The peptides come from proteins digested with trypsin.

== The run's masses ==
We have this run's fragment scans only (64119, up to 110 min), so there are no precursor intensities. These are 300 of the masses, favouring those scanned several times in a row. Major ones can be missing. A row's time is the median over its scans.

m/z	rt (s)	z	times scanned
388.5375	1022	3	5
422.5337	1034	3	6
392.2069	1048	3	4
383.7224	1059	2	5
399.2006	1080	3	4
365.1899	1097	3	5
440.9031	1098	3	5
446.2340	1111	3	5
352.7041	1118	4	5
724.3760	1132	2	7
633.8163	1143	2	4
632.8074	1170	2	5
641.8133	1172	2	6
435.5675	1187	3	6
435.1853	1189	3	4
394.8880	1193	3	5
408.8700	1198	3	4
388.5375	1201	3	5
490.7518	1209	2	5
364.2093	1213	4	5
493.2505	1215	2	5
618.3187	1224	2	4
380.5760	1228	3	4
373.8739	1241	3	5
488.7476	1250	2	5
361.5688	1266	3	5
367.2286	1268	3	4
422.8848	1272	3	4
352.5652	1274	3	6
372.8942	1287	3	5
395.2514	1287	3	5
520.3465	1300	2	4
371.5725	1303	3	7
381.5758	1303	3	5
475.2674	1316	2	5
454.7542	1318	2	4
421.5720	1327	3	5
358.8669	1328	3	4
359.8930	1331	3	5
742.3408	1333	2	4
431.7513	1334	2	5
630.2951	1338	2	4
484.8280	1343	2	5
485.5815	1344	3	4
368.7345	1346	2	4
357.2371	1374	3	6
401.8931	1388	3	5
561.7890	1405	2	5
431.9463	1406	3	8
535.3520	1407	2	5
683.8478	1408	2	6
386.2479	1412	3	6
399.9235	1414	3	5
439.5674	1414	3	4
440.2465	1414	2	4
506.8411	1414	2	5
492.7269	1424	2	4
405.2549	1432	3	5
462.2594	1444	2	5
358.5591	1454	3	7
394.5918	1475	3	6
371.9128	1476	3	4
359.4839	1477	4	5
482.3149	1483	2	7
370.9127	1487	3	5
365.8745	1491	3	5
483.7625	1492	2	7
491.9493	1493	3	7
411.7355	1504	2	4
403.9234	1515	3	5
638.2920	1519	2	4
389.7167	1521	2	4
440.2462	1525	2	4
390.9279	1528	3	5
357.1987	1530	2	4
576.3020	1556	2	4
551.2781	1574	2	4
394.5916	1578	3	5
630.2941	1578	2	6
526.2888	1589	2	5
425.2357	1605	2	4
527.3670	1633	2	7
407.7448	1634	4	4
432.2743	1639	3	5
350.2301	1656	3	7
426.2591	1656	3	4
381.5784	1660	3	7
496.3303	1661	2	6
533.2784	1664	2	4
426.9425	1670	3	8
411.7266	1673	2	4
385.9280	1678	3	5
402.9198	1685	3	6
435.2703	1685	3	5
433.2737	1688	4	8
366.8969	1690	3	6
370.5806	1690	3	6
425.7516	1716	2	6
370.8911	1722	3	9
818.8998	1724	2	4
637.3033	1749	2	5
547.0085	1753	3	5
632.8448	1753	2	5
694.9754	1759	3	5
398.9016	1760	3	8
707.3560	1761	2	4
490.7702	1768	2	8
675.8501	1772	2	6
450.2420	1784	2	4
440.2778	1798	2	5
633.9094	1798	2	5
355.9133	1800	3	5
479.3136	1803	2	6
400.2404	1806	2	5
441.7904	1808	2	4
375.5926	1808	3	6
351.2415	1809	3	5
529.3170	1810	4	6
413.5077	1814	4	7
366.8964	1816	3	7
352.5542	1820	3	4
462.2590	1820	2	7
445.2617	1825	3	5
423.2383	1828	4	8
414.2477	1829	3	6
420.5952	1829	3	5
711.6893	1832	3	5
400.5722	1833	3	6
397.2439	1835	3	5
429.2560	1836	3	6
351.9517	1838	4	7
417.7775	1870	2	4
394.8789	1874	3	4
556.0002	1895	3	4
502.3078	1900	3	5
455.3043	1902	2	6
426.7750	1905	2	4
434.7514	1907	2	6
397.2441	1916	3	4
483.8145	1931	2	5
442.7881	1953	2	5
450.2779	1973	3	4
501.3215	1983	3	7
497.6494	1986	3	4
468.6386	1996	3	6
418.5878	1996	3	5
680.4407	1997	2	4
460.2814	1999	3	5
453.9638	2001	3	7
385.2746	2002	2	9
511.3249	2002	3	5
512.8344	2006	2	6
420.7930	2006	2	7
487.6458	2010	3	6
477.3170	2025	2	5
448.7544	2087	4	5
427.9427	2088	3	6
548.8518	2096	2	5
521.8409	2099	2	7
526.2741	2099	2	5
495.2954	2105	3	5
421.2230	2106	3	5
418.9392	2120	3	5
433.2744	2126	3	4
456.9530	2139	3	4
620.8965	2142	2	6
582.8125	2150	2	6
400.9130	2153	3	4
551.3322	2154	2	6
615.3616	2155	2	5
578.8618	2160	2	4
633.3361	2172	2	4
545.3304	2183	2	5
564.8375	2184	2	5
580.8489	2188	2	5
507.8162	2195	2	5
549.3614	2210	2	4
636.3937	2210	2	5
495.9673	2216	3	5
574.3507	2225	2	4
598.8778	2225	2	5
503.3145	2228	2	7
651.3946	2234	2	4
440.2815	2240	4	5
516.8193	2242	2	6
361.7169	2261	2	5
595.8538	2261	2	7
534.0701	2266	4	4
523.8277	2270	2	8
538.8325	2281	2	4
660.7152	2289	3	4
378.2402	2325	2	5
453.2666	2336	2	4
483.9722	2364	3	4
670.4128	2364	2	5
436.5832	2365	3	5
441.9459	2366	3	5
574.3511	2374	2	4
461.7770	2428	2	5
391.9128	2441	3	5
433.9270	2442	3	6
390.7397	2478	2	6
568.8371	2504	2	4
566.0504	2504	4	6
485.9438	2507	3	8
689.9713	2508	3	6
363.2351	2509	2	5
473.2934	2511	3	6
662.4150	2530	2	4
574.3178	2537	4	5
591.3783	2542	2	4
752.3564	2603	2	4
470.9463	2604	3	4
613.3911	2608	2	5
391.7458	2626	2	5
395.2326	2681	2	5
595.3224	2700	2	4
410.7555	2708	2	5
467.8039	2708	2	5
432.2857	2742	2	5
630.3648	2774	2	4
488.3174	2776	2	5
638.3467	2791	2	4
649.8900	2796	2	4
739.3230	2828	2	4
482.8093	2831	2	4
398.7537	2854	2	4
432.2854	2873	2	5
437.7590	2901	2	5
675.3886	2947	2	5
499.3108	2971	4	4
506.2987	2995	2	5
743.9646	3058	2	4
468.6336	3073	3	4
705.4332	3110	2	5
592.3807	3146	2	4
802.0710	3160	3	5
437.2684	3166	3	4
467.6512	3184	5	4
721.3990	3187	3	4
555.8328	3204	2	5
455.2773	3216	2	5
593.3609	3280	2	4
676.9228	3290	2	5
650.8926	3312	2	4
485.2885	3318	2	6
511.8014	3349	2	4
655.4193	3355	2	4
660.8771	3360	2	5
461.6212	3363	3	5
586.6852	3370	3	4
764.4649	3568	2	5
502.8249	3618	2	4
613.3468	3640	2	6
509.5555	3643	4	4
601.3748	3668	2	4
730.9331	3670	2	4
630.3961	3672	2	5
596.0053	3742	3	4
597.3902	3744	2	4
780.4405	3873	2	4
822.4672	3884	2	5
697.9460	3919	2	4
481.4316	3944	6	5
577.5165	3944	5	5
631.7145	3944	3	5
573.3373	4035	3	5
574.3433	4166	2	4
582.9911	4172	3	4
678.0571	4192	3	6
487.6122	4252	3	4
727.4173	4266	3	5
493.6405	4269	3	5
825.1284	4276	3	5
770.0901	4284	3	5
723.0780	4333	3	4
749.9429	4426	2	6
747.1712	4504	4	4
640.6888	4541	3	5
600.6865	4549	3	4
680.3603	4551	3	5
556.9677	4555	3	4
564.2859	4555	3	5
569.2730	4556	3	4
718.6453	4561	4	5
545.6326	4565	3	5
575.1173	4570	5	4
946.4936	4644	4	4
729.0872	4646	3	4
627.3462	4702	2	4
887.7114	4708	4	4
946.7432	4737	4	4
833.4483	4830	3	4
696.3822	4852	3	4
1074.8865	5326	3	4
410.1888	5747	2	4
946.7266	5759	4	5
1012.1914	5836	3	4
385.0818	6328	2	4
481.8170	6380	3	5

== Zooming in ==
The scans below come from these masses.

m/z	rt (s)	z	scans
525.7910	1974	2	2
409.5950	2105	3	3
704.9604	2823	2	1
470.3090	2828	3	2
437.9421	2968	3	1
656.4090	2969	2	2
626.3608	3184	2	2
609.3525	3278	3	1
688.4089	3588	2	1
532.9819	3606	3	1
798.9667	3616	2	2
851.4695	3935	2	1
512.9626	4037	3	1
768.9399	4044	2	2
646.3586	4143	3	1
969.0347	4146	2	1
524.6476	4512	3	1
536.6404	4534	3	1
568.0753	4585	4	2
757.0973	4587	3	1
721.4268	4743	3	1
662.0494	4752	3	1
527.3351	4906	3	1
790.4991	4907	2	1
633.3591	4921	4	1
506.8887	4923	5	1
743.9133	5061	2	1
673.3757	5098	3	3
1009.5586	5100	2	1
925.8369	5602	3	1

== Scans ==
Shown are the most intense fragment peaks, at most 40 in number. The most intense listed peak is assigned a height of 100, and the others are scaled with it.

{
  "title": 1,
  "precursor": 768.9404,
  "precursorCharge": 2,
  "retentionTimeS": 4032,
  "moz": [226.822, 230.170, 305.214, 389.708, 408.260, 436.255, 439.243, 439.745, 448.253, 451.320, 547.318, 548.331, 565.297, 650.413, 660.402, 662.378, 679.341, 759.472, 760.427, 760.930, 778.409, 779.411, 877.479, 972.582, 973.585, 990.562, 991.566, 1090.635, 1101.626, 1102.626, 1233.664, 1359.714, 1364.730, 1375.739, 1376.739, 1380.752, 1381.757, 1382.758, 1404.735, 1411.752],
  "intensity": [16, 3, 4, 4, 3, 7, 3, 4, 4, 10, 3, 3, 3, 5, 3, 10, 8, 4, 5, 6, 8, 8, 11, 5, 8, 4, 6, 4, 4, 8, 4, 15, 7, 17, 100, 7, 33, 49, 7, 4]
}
Assigned peaks: y4+ at 448.253 | y5+ at 547.318 | y6+ at 660.402 | y7+ at 759.472 | y9+ at 972.582 | y10+ at 1101.626 | b1+ at 436.255 | b2+ at 565.297 | b3+ at 679.341 | b4+ at 778.409 | b5+ at 877.479 | b6+ at 990.562 | a1+ at 408.260 | parent-NH3++ at 760.427 | tag ion at 305.214 | parent-NH3++ isotope at 760.930
Putative peptide: (+304.21)-MENVVIVSSVR
ID confidence: 0.99
Lower-ranked matches: n/a

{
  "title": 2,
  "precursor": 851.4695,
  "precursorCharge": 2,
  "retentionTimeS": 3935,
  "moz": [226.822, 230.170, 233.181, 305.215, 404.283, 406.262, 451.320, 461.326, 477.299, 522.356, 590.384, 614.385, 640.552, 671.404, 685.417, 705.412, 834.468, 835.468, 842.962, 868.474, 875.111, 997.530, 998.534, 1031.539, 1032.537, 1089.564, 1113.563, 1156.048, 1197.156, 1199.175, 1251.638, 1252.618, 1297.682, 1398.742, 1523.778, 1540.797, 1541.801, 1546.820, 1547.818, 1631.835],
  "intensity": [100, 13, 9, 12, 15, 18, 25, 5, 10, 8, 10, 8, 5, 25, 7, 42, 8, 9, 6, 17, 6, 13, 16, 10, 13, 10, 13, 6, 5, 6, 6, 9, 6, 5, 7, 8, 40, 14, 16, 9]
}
Assigned peaks: y1+ at 451.320 | y2+ at 614.385 | y3+ at 671.404 | y4+ at 834.468 | y5+ at 997.530 | b1+ at 406.262 | b2+ at 477.299 | b3+ at 590.384 | b4+ at 705.412 | b5+ at 868.474 | b6+ at 1031.539 | parent-NH3++ at 842.962 | tag ion at 305.215 | y5+ isotope at 998.534 | b6+ isotope at 1032.537
Putative peptide: (+304.21)-TALDYYGYK(+304.21)
ID confidence: 0.99
Lower-ranked matches: n/a

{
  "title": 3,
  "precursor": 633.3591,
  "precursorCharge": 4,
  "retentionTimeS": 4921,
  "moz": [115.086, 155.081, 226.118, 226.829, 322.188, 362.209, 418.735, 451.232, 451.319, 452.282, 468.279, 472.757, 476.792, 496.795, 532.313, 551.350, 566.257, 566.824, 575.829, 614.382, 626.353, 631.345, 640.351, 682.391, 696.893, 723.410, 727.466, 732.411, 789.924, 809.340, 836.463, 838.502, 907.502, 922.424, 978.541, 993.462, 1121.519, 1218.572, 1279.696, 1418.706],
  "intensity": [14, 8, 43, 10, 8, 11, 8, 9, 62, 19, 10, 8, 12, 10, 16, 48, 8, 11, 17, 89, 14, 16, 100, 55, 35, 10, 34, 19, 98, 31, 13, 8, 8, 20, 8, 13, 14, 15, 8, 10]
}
Assigned peaks: y1+ at 451.319 | y2+ at 614.382 | y3+ at 727.466 | y5++ at 476.792 | b3+ at 723.410 | b3++ at 362.209 | b6++ at 496.795 | b7++ at 532.313 | b8++ at 575.829 | b9+ at 1279.696 | b9++ at 640.351 | b10++ at 696.893 | b11++ at 732.411 | b12++ at 789.924 | y4-NH3+ at 838.502 | y5-NH3++ at 468.279 | b8-H2O++ at 566.824 | b9-H2O++ at 631.345 | internal PQ at 226.118
Putative peptide: (+304.21)-RFDGVLASELADPQLYK(+304.21)
ID confidence: 0.99
Lower-ranked matches: n/a

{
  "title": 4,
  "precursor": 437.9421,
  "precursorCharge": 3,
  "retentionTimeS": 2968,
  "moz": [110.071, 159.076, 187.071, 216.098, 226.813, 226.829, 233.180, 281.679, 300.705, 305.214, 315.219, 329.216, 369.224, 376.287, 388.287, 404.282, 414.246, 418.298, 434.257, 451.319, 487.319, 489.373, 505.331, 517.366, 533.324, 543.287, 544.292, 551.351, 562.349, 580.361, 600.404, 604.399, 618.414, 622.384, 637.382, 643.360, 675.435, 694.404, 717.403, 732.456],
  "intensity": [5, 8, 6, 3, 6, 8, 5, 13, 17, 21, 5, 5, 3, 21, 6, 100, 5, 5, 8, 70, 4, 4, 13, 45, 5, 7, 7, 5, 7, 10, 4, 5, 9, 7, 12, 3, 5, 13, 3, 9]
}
Assigned peaks: y1+ at 451.319 | y2+ at 580.361 | y3+ at 637.382 | y4+ at 694.404 | b1+ at 404.282 | b2+ at 517.366 | b3+ at 618.414 | b4+ at 675.435 | b5+ at 732.456 | y2-H2O+ at 562.349 | y2-H2O++ at 281.679 | b3-H2O+ at 600.404 | a1+ at 376.287 | a2+ at 489.373 | internal TG at 159.076 | internal GE at 187.071 | internal TGG at 216.098 | tag ion at 305.214
Putative peptide: (+304.21)-VITGGEK(+304.21)
ID confidence: 0.99
Lower-ranked matches: n/a

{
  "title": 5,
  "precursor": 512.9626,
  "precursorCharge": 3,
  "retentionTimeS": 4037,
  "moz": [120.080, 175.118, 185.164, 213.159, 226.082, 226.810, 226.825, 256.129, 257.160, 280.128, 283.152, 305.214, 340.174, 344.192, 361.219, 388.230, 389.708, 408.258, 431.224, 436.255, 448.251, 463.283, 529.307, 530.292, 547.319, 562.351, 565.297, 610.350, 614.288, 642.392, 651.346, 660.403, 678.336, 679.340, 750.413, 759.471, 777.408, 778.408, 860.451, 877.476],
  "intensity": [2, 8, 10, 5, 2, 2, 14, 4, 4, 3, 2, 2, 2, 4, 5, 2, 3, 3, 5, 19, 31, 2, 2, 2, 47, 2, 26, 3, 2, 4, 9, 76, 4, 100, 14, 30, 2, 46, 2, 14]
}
Same neutral mass as scan 1, in a different charge state and at about the same time. Shared peaks include scan 1's b2+, b3+, b4+, b5+, y4+, y5+, y6+ and y7+.
Assigned peaks: y1+ at 175.118 | y3+ at 361.219 | y4+ at 448.251 | y5+ at 547.319 | y6+ at 660.403 | y7+ at 759.471 | b1+ at 436.255 | b2+ at 565.297 | b3+ at 679.340 | b4+ at 778.408 | b5+ at 877.476 | y2-NH3+ at 257.160 | y3-NH3+ at 344.192 | y4-NH3+ at 431.224 | y5-H2O+ at 529.307 | y5-NH3+ at 530.292 | y6-H2O+ at 642.392 | b5-NH3+ at 860.451 | a1+ at 408.258 | a3+ at 651.346 | a4+ at 750.413 | internal VI-CO at 185.164 | internal VI at 213.159 | tag ion at 305.214
Putative peptide: (+304.21)-MENVVIVSSVR
ID confidence: 0.99
Lower-ranked matches: n/a

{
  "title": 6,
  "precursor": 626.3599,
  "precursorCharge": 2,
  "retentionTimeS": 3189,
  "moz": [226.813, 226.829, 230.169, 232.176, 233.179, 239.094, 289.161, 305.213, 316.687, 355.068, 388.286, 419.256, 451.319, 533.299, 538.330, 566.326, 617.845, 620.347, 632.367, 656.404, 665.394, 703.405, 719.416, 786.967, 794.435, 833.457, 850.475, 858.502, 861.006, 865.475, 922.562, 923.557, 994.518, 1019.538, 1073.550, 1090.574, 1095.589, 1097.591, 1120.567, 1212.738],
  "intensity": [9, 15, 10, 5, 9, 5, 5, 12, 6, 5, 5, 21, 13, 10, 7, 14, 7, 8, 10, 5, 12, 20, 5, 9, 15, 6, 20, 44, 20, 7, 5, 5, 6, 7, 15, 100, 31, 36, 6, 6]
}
Assigned peaks: y3+ at 289.161 | y6+ at 620.347 | y7+ at 719.416 | y8+ at 833.457 | b1+ at 419.256 | b2+ at 533.299 | b3+ at 632.367 | b4+ at 703.405 | b5+ at 850.475 | parent-NH3++ at 617.845 | tag ion at 305.213
Putative peptide: (+304.21)-NNVAFIGGR
ID confidence: 0.99
Lower-ranked matches: n/a

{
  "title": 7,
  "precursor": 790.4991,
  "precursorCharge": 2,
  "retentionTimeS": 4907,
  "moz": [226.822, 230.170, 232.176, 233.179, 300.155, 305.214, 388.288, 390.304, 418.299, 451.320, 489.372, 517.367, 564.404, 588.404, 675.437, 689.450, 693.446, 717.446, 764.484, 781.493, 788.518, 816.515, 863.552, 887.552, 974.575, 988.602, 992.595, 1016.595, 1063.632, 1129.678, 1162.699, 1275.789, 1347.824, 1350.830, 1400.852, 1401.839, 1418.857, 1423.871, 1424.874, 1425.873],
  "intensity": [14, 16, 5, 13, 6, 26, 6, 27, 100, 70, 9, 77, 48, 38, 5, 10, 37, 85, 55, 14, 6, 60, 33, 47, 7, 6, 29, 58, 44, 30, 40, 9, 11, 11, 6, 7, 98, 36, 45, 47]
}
Assigned peaks: y1+ at 451.320 | y2+ at 564.404 | y3+ at 693.446 | y4+ at 764.484 | y5+ at 863.552 | y6+ at 992.595 | y7+ at 1063.632 | y8+ at 1162.699 | b1+ at 418.299 | b2+ at 517.367 | b3+ at 588.404 | b4+ at 717.446 | b5+ at 816.515 | b6+ at 887.552 | b7+ at 1016.595 | b8+ at 1129.678 | y3-H2O+ at 675.437 | a1+ at 390.304 | a2+ at 489.372 | a4+ at 689.450 | a5+ at 788.518 | a7+ at 988.602 | parent-H2O++ at 781.493 | internal VAE at 300.155 | tag ion at 305.214
Putative peptide: (+304.21)-LVAEVAELK(+304.21)
ID confidence: 0.99
Lower-ranked matches: n/a

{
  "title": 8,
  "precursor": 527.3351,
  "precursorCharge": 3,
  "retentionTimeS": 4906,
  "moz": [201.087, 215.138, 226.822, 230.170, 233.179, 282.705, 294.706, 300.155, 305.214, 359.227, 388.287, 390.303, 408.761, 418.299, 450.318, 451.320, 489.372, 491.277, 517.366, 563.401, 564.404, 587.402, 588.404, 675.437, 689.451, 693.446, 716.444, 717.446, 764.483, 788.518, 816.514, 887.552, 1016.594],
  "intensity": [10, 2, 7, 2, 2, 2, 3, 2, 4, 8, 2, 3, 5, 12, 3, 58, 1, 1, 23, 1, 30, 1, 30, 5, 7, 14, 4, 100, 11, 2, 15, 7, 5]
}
The same neutral mass as scan 7, in a different charge state and at about the same time. Recurring here: scan 7's b4+, b5+, b6+, b7+, y1+, y2+, y3+ and y4+.
Assigned peaks: y1+ at 451.320 | y2+ at 564.404 | y2++ at 282.705 | y3+ at 693.446 | y4+ at 764.483 | b1+ at 418.299 | b2+ at 517.366 | b3+ at 588.404 | b4+ at 717.446 | b5+ at 816.514 | b6+ at 887.552 | b7+ at 1016.594 | y3-H2O+ at 675.437 | a1+ at 390.303 | a2+ at 489.372 | a4+ at 689.451 | a5+ at 788.518 | internal AE at 201.087 | internal VAE at 300.155 | tag ion at 305.214
Putative peptide: (+304.21)-LVAEVAELK(+304.21)
ID confidence: 0.99
Lower-ranked matches: n/a

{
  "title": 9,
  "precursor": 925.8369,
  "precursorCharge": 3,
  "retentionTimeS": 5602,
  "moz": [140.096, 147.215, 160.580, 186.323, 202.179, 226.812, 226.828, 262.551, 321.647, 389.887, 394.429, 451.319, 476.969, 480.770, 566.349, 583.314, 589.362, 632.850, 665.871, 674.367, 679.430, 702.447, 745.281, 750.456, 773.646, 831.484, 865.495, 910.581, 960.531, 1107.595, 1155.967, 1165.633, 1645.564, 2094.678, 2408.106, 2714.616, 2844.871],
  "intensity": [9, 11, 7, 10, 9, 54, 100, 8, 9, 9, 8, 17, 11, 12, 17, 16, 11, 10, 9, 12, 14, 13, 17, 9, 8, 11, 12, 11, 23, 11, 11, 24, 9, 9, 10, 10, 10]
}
Assigned peaks: y1+ at 451.319 | y2+ at 566.349 | y3+ at 679.430 | y4+ at 750.456 | y5+ at 865.495 | y9+ at 1165.633 | y9++ at 583.314 | b3+ at 589.362 | b4+ at 702.447 | b5+ at 831.484 | b6+ at 960.531 | b7+ at 1107.595
Putative peptide: (+304.21)-QGVLEEFGVTMIGATADAIDK(+304.21) with an M+2 precursor
ID confidence: 0.99
Lower-ranked matches: n/a

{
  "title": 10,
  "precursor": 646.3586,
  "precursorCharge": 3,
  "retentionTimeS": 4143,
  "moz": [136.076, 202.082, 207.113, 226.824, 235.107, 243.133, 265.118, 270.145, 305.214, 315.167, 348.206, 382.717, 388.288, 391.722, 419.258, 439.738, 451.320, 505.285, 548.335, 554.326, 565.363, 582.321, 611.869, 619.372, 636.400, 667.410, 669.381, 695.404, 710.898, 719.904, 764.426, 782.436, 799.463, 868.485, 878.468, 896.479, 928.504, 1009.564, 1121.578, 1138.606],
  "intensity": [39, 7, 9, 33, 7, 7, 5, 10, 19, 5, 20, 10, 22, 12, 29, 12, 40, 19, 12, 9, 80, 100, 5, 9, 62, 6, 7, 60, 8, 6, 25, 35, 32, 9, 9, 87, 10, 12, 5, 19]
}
Assigned peaks: y1+ at 451.320 | y2+ at 565.363 | y3+ at 636.400 | y4+ at 799.463 | y5+ at 928.504 | b1+ at 419.258 | b2+ at 582.321 | b3+ at 695.404 | b4+ at 782.436 | b5+ at 896.479 | b6+ at 1009.564 | b7+ at 1138.606 | y2-NH3+ at 548.335 | y3-NH3+ at 619.372 | y4-NH3++ at 391.722 | b4-H2O+ at 764.426 | b5-H2O+ at 878.468 | b7-NH3+ at 1121.578 | a2+ at 554.326 | a3+ at 667.410 | a5+ at 868.485 | internal SN at 202.082 | internal YA-CO at 207.113 | internal YA at 235.107 | internal LE at 243.133 | internal LSN at 315.167 | imm Y at 136.076 | tag ion at 305.214
Putative peptide: (+304.21)-NYLSNLEYANK(+304.21)
ID confidence: 0.99
Lower-ranked matches: n/a

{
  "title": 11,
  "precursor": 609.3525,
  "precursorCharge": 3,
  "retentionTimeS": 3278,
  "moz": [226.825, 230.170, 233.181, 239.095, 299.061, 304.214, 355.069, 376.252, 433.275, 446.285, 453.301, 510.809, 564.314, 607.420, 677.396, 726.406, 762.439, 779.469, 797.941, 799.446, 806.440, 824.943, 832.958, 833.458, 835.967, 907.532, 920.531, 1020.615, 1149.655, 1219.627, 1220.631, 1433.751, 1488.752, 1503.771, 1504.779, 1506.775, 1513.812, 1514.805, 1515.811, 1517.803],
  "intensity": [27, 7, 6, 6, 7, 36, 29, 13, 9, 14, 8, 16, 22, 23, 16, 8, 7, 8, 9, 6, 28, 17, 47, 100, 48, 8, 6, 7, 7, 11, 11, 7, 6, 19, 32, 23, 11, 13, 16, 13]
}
Assigned peaks: y2+ at 607.420 | y2++ at 304.214 | y4+ at 779.469 | y5+ at 907.532 | y6+ at 1020.615 | y6++ at 510.809 | y7+ at 1149.655 | b1+ at 376.252 | b2+ at 433.275 | b3+ at 564.314 | b4+ at 677.396 | b5+ at 806.440 | b9+ at 1219.627 | y4-NH3+ at 762.439 | b9+ isotope at 1220.631
Putative peptide: (+304.21)-AGMIEIQGDK(+304.21)R
ID confidence: 0.99
Lower-ranked matches: n/a

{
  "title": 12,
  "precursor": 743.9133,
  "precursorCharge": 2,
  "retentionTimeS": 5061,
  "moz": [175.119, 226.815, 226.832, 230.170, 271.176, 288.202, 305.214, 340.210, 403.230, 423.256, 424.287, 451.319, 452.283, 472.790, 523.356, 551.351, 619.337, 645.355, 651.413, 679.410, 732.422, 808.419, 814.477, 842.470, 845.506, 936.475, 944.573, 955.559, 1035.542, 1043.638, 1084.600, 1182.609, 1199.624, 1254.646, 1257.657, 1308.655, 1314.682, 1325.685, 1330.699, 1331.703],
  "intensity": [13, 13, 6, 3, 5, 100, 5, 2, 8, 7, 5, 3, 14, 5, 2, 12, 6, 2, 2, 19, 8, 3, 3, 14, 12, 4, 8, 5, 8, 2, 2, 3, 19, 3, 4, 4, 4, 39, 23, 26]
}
Assigned peaks: y1+ at 175.119 | y2+ at 288.202 | y3+ at 403.230 | y5+ at 645.355 | y6+ at 808.419 | y7+ at 936.475 | y8+ at 1035.542 | b1+ at 452.283 | b2+ at 551.351 | b3+ at 679.410 | b4+ at 842.470 | b5+ at 955.559 | b6+ at 1084.600 | b7+ at 1199.624 | y2-NH3+ at 271.176 | b7-NH3+ at 1182.609 | a1+ at 424.287 | a2+ at 523.356 | a3+ at 651.413 | a4+ at 814.477 | tag ion at 305.214
Putative peptide: (+304.21)-FVQYIEDIR
ID confidence: 0.99
Lower-ranked matches: n/a

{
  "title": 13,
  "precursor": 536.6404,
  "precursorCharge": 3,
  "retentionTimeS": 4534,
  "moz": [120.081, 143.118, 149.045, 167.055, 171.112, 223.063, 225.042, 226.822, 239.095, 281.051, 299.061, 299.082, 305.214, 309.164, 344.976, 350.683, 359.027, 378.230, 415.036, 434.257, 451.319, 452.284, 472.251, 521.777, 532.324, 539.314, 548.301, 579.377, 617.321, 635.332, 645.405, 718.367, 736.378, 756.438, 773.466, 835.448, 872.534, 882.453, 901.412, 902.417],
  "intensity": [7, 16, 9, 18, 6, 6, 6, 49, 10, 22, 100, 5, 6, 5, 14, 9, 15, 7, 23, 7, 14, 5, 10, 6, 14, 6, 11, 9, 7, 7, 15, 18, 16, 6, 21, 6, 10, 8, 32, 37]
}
Assigned peaks: y4+ at 532.324 | y5+ at 645.405 | y6+ at 773.466 | y7+ at 872.534 | b1+ at 434.257 | b2+ at 548.301 | b3+ at 635.332 | b4+ at 736.378 | b5+ at 835.448 | y6-NH3+ at 756.438 | b3-H2O+ at 617.321 | b4-H2O+ at 718.367 | imm F at 120.081 | tag ion at 305.214
Putative peptide: (+304.21)-ENSTVQLIRPF
ID confidence: 0.99
Lower-ranked matches: n/a

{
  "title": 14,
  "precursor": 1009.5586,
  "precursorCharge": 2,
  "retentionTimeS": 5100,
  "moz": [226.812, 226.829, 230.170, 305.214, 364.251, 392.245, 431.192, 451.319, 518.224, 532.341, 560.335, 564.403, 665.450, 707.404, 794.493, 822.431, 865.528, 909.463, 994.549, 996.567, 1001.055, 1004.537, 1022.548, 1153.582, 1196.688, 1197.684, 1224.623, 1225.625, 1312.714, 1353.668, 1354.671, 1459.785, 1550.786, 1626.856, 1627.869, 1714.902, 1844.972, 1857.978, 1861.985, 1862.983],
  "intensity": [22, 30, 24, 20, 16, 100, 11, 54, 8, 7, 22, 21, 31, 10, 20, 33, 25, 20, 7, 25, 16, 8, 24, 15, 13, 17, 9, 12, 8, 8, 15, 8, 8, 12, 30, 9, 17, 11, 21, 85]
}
Assigned peaks: y1+ at 451.319 | y2+ at 564.403 | y3+ at 665.450 | y4+ at 794.493 | y5+ at 865.528 | y6+ at 996.567 | y8+ at 1196.688 | y12+ at 1626.856 | b1+ at 392.245 | b3+ at 560.335 | b4+ at 707.404 | b5+ at 822.431 | b6+ at 909.463 | b7+ at 1022.548 | b8+ at 1153.582 | b9+ at 1224.623 | b10+ at 1353.668 | b7-H2O+ at 1004.537 | a1+ at 364.251 | a3+ at 532.341 | a7+ at 994.549 | internal PAFD at 431.192 | internal PAFDS at 518.224 | tag ion at 305.214 | y8+ isotope at 1197.684 | b9+ isotope at 1225.625
Putative peptide: (+304.21)-SPAFDSIMAETLK(+304.21)
ID confidence: 0.99
Lower-ranked matches: n/a

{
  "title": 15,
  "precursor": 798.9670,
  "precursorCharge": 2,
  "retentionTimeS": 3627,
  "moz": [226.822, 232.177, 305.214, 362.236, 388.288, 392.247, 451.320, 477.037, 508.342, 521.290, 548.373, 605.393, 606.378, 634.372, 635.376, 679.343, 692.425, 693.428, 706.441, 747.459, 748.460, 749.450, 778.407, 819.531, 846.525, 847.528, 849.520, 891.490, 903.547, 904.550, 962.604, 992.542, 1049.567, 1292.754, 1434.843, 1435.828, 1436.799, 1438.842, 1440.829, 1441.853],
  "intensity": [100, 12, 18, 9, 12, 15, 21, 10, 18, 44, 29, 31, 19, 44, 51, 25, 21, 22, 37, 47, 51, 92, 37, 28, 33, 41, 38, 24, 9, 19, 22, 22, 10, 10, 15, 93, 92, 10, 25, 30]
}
Assigned peaks: y1+ at 451.320 | y2+ at 548.373 | y3+ at 605.393 | y4+ at 706.441 | y5+ at 819.531 | b1+ at 362.236 | b4+ at 679.343 | b5+ at 778.407 | b6+ at 891.490 | b7+ at 992.542 | b8+ at 1049.567 | tag ion at 305.214
Putative peptide: (+304.21)-GEGMVLTGPK(+304.21)
ID confidence: 0.99
Lower-ranked matches: n/a
Apparently also in the isolation window: (+304.21)-SEILVGPSGK(+304.21)/2 at m/z 797.98, with y2+ at 508.342 | b2+ at 521.290 | b3+ at 634.372 | y4+ at 692.425 | b4+ at 747.459 | y5+ at 749.450 | b5+ at 846.525 | b6+ at 903.547

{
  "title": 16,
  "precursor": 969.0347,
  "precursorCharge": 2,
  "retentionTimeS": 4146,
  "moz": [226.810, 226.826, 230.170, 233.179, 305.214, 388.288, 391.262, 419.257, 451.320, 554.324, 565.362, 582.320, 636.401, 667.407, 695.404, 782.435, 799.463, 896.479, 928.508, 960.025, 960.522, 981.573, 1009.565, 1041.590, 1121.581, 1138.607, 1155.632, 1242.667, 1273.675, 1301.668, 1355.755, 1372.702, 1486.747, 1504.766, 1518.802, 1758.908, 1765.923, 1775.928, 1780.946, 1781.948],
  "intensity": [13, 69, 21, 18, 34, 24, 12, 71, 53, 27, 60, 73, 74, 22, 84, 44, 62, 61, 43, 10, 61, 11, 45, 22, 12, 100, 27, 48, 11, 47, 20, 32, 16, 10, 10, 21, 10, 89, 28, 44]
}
The same neutral mass as scan 10, in a different charge state and at about the same time. The peaks in common include scan 10's b5+, b6+, b7+, y1+, y2+, y3+, y4+ and y5+.
Assigned peaks: y1+ at 451.320 | y2+ at 565.362 | y3+ at 636.401 | y4+ at 799.463 | y5+ at 928.508 | y6+ at 1041.590 | y7+ at 1155.632 | y8+ at 1242.667 | y9+ at 1355.755 | y10+ at 1518.802 | b1+ at 419.257 | b2+ at 582.320 | b3+ at 695.404 | b4+ at 782.435 | b5+ at 896.479 | b6+ at 1009.565 | b7+ at 1138.607 | b8+ at 1301.668 | b9+ at 1372.702 | b10+ at 1486.747 | b7-NH3+ at 1121.581 | a1+ at 391.262 | a2+ at 554.324 | a3+ at 667.407 | a6+ at 981.573 | a8+ at 1273.675 | parent-H2O++ at 960.025 | parent-NH3++ at 960.522 | tag ion at 305.214
Putative peptide: (+304.21)-NYLSNLEYANK(+304.21)
ID confidence: 0.99
Lower-ranked matches: n/a

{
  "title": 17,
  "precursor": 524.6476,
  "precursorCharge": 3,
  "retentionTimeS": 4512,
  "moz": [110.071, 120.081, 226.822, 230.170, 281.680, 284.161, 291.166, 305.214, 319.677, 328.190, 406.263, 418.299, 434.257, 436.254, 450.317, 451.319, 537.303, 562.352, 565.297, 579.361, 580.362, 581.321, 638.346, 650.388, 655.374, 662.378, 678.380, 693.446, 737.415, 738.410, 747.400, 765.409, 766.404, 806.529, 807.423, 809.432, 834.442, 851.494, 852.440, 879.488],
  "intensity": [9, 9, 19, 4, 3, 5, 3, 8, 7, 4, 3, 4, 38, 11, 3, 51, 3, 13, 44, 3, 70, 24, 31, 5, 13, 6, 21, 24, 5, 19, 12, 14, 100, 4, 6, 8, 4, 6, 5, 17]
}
Assigned peaks: y1+ at 451.319 | y2+ at 580.362 | y3+ at 693.446 | y4+ at 806.529 | b1+ at 434.257 | b2+ at 581.321 | b3+ at 638.346 | b4+ at 766.404 | b5+ at 879.488 | y2-H2O+ at 562.352 | y2-H2O++ at 281.680 | a1+ at 406.263 | a4+ at 738.410 | a5+ at 851.494 | imm F at 120.081 | tag ion at 305.214
Putative peptide: (+304.21)-EFGQLLEK(+304.21)
ID confidence: 0.99
Lower-ranked matches: n/a

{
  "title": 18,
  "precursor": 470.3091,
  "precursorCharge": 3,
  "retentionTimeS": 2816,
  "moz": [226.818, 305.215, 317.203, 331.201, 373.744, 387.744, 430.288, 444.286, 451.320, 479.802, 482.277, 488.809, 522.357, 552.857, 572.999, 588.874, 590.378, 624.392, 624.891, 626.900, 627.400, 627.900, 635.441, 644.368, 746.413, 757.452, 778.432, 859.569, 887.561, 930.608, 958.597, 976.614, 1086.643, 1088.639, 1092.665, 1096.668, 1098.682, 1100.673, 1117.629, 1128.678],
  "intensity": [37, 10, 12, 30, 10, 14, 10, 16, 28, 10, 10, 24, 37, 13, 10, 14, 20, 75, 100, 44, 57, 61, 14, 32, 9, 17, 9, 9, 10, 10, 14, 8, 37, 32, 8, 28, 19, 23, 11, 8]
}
Assigned peaks: y1+ at 451.320 | y2+ at 522.357 | y3+ at 635.441 | b3++ at 331.201 | b4++ at 387.744 | b5+ at 887.561 | b5++ at 444.286 | b6+ at 958.597 | b6++ at 479.802 | y5-H2O++ at 430.288 | b3-NH3+ at 644.368 | b4-NH3+ at 757.452 | a5+ at 859.569 | a6+ at 930.608 | tag ion at 305.215
Putative peptide: (+304.21)-RAEIIAK(+304.21)
ID confidence: 0.70
Lower-ranked matches: (+304.21)-ARELLAK(+304.21) - 0.20

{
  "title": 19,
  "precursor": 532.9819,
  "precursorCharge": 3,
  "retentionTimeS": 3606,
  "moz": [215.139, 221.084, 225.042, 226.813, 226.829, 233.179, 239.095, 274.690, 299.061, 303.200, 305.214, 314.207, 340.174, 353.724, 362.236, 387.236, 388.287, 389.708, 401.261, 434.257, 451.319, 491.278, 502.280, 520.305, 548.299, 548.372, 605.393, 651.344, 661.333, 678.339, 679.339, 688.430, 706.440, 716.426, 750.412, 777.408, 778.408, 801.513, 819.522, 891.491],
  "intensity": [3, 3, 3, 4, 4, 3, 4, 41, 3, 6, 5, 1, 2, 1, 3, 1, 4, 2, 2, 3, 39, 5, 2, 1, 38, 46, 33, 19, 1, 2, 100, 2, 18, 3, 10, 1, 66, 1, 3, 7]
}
The same neutral mass as scan 15, at another charge and at about the same time. The peaks in common include that scan's b4+, b5+, b6+, y1+, y2+, y3+, y4+ and y5+.
Assigned peaks: y1+ at 451.319 | y2+ at 548.372 | y2++ at 274.690 | y3+ at 605.393 | y3++ at 303.200 | y4+ at 706.440 | y4++ at 353.724 | y5+ at 819.522 | b1+ at 362.236 | b2+ at 491.278 | b3+ at 548.299 | b4+ at 679.339 | b5+ at 778.408 | b6+ at 891.491 | y4-H2O+ at 688.430 | y5-H2O+ at 801.513 | y5-H2O++ at 401.261 | b4-H2O+ at 661.333 | a3+ at 520.305 | a4+ at 651.344 | a5+ at 750.412 | internal LT at 215.139 | internal VLT at 314.207 | tag ion at 305.214
Putative peptide: (+304.21)-GEGMVLTGPK(+304.21)
ID confidence: 0.99
Lower-ranked matches: n/a

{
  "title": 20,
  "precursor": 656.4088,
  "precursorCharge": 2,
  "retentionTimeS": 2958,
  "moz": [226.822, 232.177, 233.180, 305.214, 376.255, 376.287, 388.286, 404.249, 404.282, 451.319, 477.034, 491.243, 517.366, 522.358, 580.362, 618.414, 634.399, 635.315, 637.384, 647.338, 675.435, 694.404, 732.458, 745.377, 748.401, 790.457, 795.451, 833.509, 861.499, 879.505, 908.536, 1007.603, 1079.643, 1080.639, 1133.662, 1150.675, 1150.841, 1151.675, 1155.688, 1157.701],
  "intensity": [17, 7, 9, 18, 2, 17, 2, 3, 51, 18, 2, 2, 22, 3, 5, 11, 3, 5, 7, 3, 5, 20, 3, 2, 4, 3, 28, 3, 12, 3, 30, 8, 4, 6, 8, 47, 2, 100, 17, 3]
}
Same neutral mass as scan 4, at another charge and at about the same time. Recurring here: that scan's b2+, b3+, b4+, b5+, y1+, y2+, y3+ and y4+.
Assigned peaks: y1+ at 451.319 | y2+ at 580.362 | y3+ at 637.384 | y4+ at 694.404 | y5+ at 795.451 | y6+ at 908.536 | b1+ at 404.282 | b2+ at 517.366 | b3+ at 618.414 | b4+ at 675.435 | b5+ at 732.458 | b6+ at 861.499 | a1+ at 376.287 | a6+ at 833.509 | tag ion at 305.214
Putative peptide: (+304.21)-VITGGEK(+304.21)
ID confidence: 0.99
Lower-ranked matches: n/a

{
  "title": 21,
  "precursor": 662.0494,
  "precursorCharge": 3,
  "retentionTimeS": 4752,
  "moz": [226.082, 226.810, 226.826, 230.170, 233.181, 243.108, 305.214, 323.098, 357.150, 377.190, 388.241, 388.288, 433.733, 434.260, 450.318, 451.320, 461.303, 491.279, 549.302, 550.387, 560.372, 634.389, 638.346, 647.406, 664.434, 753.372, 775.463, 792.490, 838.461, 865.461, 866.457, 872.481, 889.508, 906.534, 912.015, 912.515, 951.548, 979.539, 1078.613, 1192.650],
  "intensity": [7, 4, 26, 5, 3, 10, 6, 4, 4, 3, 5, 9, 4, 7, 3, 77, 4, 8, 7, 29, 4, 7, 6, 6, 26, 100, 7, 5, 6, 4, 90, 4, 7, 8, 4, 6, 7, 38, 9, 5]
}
Assigned peaks: y1+ at 451.320 | y2+ at 550.387 | y3+ at 664.434 | y4+ at 792.490 | y5+ at 906.534 | b1+ at 434.260 | b2+ at 491.279 | b3+ at 638.346 | b4+ at 753.372 | b5+ at 866.457 | b6+ at 979.539 | b7+ at 1078.613 | b8+ at 1192.650 | y3-NH3+ at 647.406 | y4-NH3+ at 775.463 | y4-NH3++ at 388.241 | y5-NH3+ at 889.508 | a5+ at 838.461 | a6+ at 951.548 | internal NQ at 243.108 | internal NQN at 357.150 | tag ion at 305.214
Putative peptide: (+304.21)-EGFDLLVNQNVK(+304.21)
ID confidence: 0.99
Lower-ranked matches: n/a

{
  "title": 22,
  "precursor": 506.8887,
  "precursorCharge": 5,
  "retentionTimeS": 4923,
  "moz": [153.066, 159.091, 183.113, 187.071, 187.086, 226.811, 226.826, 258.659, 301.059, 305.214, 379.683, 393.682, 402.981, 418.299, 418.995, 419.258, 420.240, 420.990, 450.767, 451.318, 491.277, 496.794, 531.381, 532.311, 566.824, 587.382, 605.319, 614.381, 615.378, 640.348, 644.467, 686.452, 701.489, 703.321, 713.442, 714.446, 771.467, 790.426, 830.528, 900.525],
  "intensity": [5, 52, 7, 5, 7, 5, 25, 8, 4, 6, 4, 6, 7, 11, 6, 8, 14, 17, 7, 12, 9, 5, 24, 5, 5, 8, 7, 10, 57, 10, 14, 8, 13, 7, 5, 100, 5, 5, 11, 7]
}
The same neutral mass as scan 3, at another charge and at about the same time. Recurring here: scan 3's b6++, b7++, b9++, y1+ and y2+.
Assigned peaks: y1+ at 451.318 | y2+ at 614.381 | b6++ at 496.794 | b7++ at 532.311 | b9++ at 640.348 | b8-H2O++ at 566.824 | tag ion at 305.214
Putative peptide: (+304.21)-RFDGVLASELADPQLYK(+304.21)
ID confidence: 0.90
Lower-ranked matches: n/a

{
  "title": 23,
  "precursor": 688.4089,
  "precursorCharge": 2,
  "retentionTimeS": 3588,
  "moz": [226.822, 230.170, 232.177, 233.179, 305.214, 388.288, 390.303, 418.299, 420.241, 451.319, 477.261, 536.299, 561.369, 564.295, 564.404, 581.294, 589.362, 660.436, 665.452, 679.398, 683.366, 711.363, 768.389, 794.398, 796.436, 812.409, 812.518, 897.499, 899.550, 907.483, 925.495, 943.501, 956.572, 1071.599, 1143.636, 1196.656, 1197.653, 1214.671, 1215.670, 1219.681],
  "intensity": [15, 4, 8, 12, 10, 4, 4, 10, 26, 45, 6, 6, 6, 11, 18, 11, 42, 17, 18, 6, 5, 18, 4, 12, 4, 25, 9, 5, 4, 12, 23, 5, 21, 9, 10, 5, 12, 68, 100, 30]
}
Assigned peaks: y1+ at 451.319 | y2+ at 564.404 | y3+ at 665.452 | y4+ at 812.518 | y5+ at 899.550 | y6+ at 956.572 | b1+ at 420.241 | b2+ at 477.261 | b3+ at 564.295 | b4+ at 711.363 | b5+ at 812.409 | b6+ at 925.495 | b5-H2O+ at 794.398 | b6-H2O+ at 907.483 | a3+ at 536.299 | a4+ at 683.366 | a6+ at 897.499 | parent-H2O++ at 679.398 | tag ion at 305.214
Putative peptide: (+304.21)-DGSFTIK(+304.21)
ID confidence: 0.98
Lower-ranked matches: n/a

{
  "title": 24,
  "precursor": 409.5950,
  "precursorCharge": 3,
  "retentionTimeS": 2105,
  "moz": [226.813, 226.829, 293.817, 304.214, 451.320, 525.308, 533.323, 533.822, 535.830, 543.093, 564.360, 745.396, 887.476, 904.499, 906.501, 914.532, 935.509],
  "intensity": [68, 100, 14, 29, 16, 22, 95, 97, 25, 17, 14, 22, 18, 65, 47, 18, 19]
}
Assigned peaks: none
Putative peptide: no confident match

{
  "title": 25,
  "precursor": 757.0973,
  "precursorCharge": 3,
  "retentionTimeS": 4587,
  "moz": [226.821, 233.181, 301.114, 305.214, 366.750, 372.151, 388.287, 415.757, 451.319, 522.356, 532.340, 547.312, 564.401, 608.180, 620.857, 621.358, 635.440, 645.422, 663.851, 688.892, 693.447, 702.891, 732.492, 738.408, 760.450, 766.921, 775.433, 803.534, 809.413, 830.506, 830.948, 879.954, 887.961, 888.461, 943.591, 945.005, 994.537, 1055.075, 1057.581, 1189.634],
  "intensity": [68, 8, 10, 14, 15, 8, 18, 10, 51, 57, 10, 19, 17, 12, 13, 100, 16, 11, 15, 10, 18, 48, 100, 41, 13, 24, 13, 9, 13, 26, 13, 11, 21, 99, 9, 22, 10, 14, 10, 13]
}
Assigned peaks: y1+ at 451.319 | y2+ at 564.401 | y3+ at 693.447 | y4+ at 830.506 | y4++ at 415.757 | y5+ at 943.591 | b2+ at 532.340 | b3+ at 645.422 | b4+ at 760.450 | b8+ at 1189.634 | b9++ at 663.851 | tag ion at 305.214
Putative peptide: (+304.21)-NLLDQATEHLHELK(+304.21)
ID confidence: 0.99
Lower-ranked matches: n/a

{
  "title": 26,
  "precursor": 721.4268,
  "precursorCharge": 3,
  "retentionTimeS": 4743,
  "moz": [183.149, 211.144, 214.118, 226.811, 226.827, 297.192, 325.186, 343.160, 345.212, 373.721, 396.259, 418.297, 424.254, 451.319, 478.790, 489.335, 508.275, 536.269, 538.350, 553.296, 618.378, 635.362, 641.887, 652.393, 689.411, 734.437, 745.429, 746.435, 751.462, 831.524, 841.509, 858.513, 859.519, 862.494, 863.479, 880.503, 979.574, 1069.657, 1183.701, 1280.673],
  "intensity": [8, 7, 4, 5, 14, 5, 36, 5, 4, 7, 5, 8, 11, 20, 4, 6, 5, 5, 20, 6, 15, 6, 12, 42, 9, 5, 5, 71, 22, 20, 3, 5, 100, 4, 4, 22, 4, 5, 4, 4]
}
Assigned peaks: y1+ at 451.319 | y2+ at 538.350 | y3+ at 652.393 | y4+ at 751.462 | y5+ at 880.503 | y6+ at 979.574 | b1+ at 418.297 | b2+ at 489.335 | b3+ at 618.378 | b4+ at 689.411 | b5+ at 746.435 | b6+ at 859.519 | b8+ at 1069.657 | b9+ at 1183.701 | y3-NH3+ at 635.362 | y4-NH3+ at 734.437 | y5-H2O+ at 862.494 | y5-NH3+ at 863.479 | b6-H2O+ at 841.509 | a6+ at 831.524 | internal LP-CO at 183.149 | internal LP at 211.144 | internal NV at 214.118 | internal PLN at 325.186 | internal NVE at 343.160 | internal PLNV at 424.254 | internal PLNVE at 553.296
Putative peptide: (+304.21)-LAEAGLPLNVEVNSK(+304.21)
ID confidence: 0.99
Lower-ranked matches: n/a

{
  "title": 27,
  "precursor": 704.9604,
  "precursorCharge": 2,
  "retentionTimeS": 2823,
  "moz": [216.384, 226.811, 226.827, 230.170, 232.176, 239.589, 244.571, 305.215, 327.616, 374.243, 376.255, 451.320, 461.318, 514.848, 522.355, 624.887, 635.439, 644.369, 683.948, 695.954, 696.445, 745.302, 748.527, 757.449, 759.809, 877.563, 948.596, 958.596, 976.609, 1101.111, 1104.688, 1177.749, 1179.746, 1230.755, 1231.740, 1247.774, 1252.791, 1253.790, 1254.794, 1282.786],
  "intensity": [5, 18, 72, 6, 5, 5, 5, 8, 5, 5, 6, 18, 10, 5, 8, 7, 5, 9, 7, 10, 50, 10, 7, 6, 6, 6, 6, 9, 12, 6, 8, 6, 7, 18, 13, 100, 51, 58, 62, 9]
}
Assigned peaks: y1+ at 451.320 | y2+ at 522.355 | y3+ at 635.439 | y4+ at 748.527 | y5+ at 877.563 | y6+ at 948.596 | b1+ at 461.318 | b6+ at 958.596 | b3-NH3+ at 644.369 | b4-NH3+ at 757.449 | parent-H2O++ at 695.954 | parent-NH3++ at 696.445 | tag ion at 305.215
Putative peptide: (+304.21)-RAEIIAK(+304.21)
ID confidence: 0.95
Lower-ranked matches: (+304.21)-ARELLAK(+304.21) - 0.05

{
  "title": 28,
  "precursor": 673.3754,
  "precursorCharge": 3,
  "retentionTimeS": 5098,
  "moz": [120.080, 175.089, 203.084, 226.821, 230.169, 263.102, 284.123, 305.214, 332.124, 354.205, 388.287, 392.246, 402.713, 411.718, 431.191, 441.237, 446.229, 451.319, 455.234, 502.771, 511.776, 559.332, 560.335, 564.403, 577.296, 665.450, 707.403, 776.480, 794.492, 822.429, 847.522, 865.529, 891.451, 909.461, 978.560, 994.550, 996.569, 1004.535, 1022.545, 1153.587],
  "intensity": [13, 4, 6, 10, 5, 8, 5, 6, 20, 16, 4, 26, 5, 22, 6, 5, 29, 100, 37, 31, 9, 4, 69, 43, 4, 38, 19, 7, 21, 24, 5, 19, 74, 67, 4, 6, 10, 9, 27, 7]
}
The same neutral mass as scan 14, in a different charge state and at about the same time. Recurring here: that scan's b7+, b8+, y1+, y2+, y3+, y4+, y5+ and y6+.
Assigned peaks: y1+ at 451.319 | y2+ at 564.403 | y3+ at 665.450 | y4+ at 794.492 | y5+ at 865.529 | y6+ at 996.569 | b1+ at 392.246 | b3+ at 560.335 | b4+ at 707.403 | b5+ at 822.429 | b6+ at 909.461 | b7+ at 1022.545 | b8+ at 1153.587 | y4-H2O+ at 776.480 | y5-H2O+ at 847.522 | y6-H2O+ at 978.560 | b6-H2O+ at 891.451 | b7-H2O+ at 1004.535 | a7+ at 994.550 | internal MA-CO at 175.089 | internal MA at 203.084 | internal FD at 263.102 | internal MAE at 332.124 | internal PAFD at 431.191 | imm F at 120.080 | tag ion at 305.214
Putative peptide: (+304.21)-SPAFDSIMAETLK(+304.21)
ID confidence: 0.99
Lower-ranked matches: n/a

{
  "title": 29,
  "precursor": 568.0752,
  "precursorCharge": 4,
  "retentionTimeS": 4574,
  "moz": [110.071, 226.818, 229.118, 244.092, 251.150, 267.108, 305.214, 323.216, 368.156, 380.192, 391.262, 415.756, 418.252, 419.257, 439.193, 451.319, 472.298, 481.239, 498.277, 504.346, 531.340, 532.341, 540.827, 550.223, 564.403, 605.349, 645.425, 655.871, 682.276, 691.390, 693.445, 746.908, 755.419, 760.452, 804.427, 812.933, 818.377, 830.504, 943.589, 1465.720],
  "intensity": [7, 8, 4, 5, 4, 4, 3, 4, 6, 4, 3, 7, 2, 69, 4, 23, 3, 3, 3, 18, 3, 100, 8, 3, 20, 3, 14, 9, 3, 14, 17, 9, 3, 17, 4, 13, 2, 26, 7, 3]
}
Same neutral mass as scan 25, at another charge and at about the same time. Shared peaks include that scan's b3+, b4+, y1+, y2+, y3+, y4+, y4++ and y5+.
Assigned peaks: y1+ at 451.319 | y2+ at 564.403 | y3+ at 693.445 | y4+ at 830.504 | y4++ at 415.756 | y5+ at 943.589 | y5++ at 472.298 | y6++ at 540.827 | y7++ at 605.349 | y8++ at 655.871 | y9++ at 691.390 | y10++ at 755.419 | y11++ at 812.933 | b1+ at 419.257 | b2+ at 532.341 | b3+ at 645.425 | b4+ at 760.452 | y10-NH3++ at 746.908 | y11-NH3++ at 804.427 | a1+ at 391.262 | a2+ at 504.346 | internal LD at 229.118 | internal DQ at 244.092 | internal HL at 251.150 | internal EH at 267.108 | internal TEH at 368.156 | internal EHL at 380.192 | internal ATEH at 439.193 | internal TEHL at 481.239 | imm H at 110.071 | tag ion at 305.214
Putative peptide: (+304.21)-NLLDQATEHLHELK(+304.21)
ID confidence: 0.99
Lower-ranked matches: n/a

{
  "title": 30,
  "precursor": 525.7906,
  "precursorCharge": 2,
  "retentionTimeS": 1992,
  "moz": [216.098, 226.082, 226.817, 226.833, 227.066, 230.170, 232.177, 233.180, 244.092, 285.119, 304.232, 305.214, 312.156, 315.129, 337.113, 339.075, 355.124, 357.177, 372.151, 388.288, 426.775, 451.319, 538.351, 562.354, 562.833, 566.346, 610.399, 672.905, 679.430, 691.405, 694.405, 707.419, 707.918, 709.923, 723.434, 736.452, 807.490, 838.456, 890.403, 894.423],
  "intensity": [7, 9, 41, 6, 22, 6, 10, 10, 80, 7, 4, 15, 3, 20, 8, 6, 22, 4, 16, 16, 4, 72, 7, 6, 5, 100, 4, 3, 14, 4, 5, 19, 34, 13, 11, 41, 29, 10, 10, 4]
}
Assigned peaks: y1+ at 451.319 | y2+ at 566.346 | y3+ at 679.430 | y4+ at 736.452 | y5+ at 807.490 | b2+ at 244.092 | b3+ at 315.129 | b4+ at 372.151 | b2-H2O+ at 226.082 | b2-NH3+ at 227.066 | b4-NH3+ at 355.124 | a2+ at 216.098 | internal AGID at 357.177 | tag ion at 305.214
Putative peptide: DQAGIDK(+304.21)
ID confidence: 0.98
Lower-ranked matches: n/a

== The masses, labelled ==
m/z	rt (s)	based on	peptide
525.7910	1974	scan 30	DQAGIDK(+304.21)
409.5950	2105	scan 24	no label
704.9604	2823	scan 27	(+304.21)-RAEIIAK(+304.21)
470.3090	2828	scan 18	(+304.21)-RAEIIAK(+304.21) (uncertain)
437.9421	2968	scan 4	(+304.21)-VITGGEK(+304.21)
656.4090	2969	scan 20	(+304.21)-VITGGEK(+304.21)
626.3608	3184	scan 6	(+304.21)-NNVAFIGGR
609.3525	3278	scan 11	(+304.21)-AGMIEIQGDK(+304.21)R
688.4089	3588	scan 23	(+304.21)-DGSFTIK(+304.21)
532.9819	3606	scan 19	(+304.21)-GEGMVLTGPK(+304.21)
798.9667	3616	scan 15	(+304.21)-GEGMVLTGPK(+304.21)
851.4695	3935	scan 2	(+304.21)-TALDYYGYK(+304.21)
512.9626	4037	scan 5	(+304.21)-MENVVIVSSVR
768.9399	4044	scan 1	(+304.21)-MENVVIVSSVR
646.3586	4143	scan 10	(+304.21)-NYLSNLEYANK(+304.21)
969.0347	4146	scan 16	(+304.21)-NYLSNLEYANK(+304.21)
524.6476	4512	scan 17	(+304.21)-EFGQLLEK(+304.21)
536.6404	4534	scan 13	(+304.21)-ENSTVQLIRPF
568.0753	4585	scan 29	(+304.21)-NLLDQATEHLHELK(+304.21)
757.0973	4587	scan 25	(+304.21)-NLLDQATEHLHELK(+304.21)
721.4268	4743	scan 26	(+304.21)-LAEAGLPLNVEVNSK(+304.21)
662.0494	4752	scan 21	(+304.21)-EGFDLLVNQNVK(+304.21)
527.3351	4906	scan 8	(+304.21)-LVAEVAELK(+304.21)
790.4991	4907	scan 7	(+304.21)-LVAEVAELK(+304.21)
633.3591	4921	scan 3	(+304.21)-RFDGVLASELADPQLYK(+304.21)
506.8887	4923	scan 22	(+304.21)-RFDGVLASELADPQLYK(+304.21)
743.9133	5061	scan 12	(+304.21)-FVQYIEDIR
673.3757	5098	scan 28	(+304.21)-SPAFDSIMAETLK(+304.21)
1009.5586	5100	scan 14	(+304.21)-SPAFDSIMAETLK(+304.21)
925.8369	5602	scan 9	(+304.21)-QGVLEEFGVTMIGATADAIDK(+304.21) with an M+2 precursor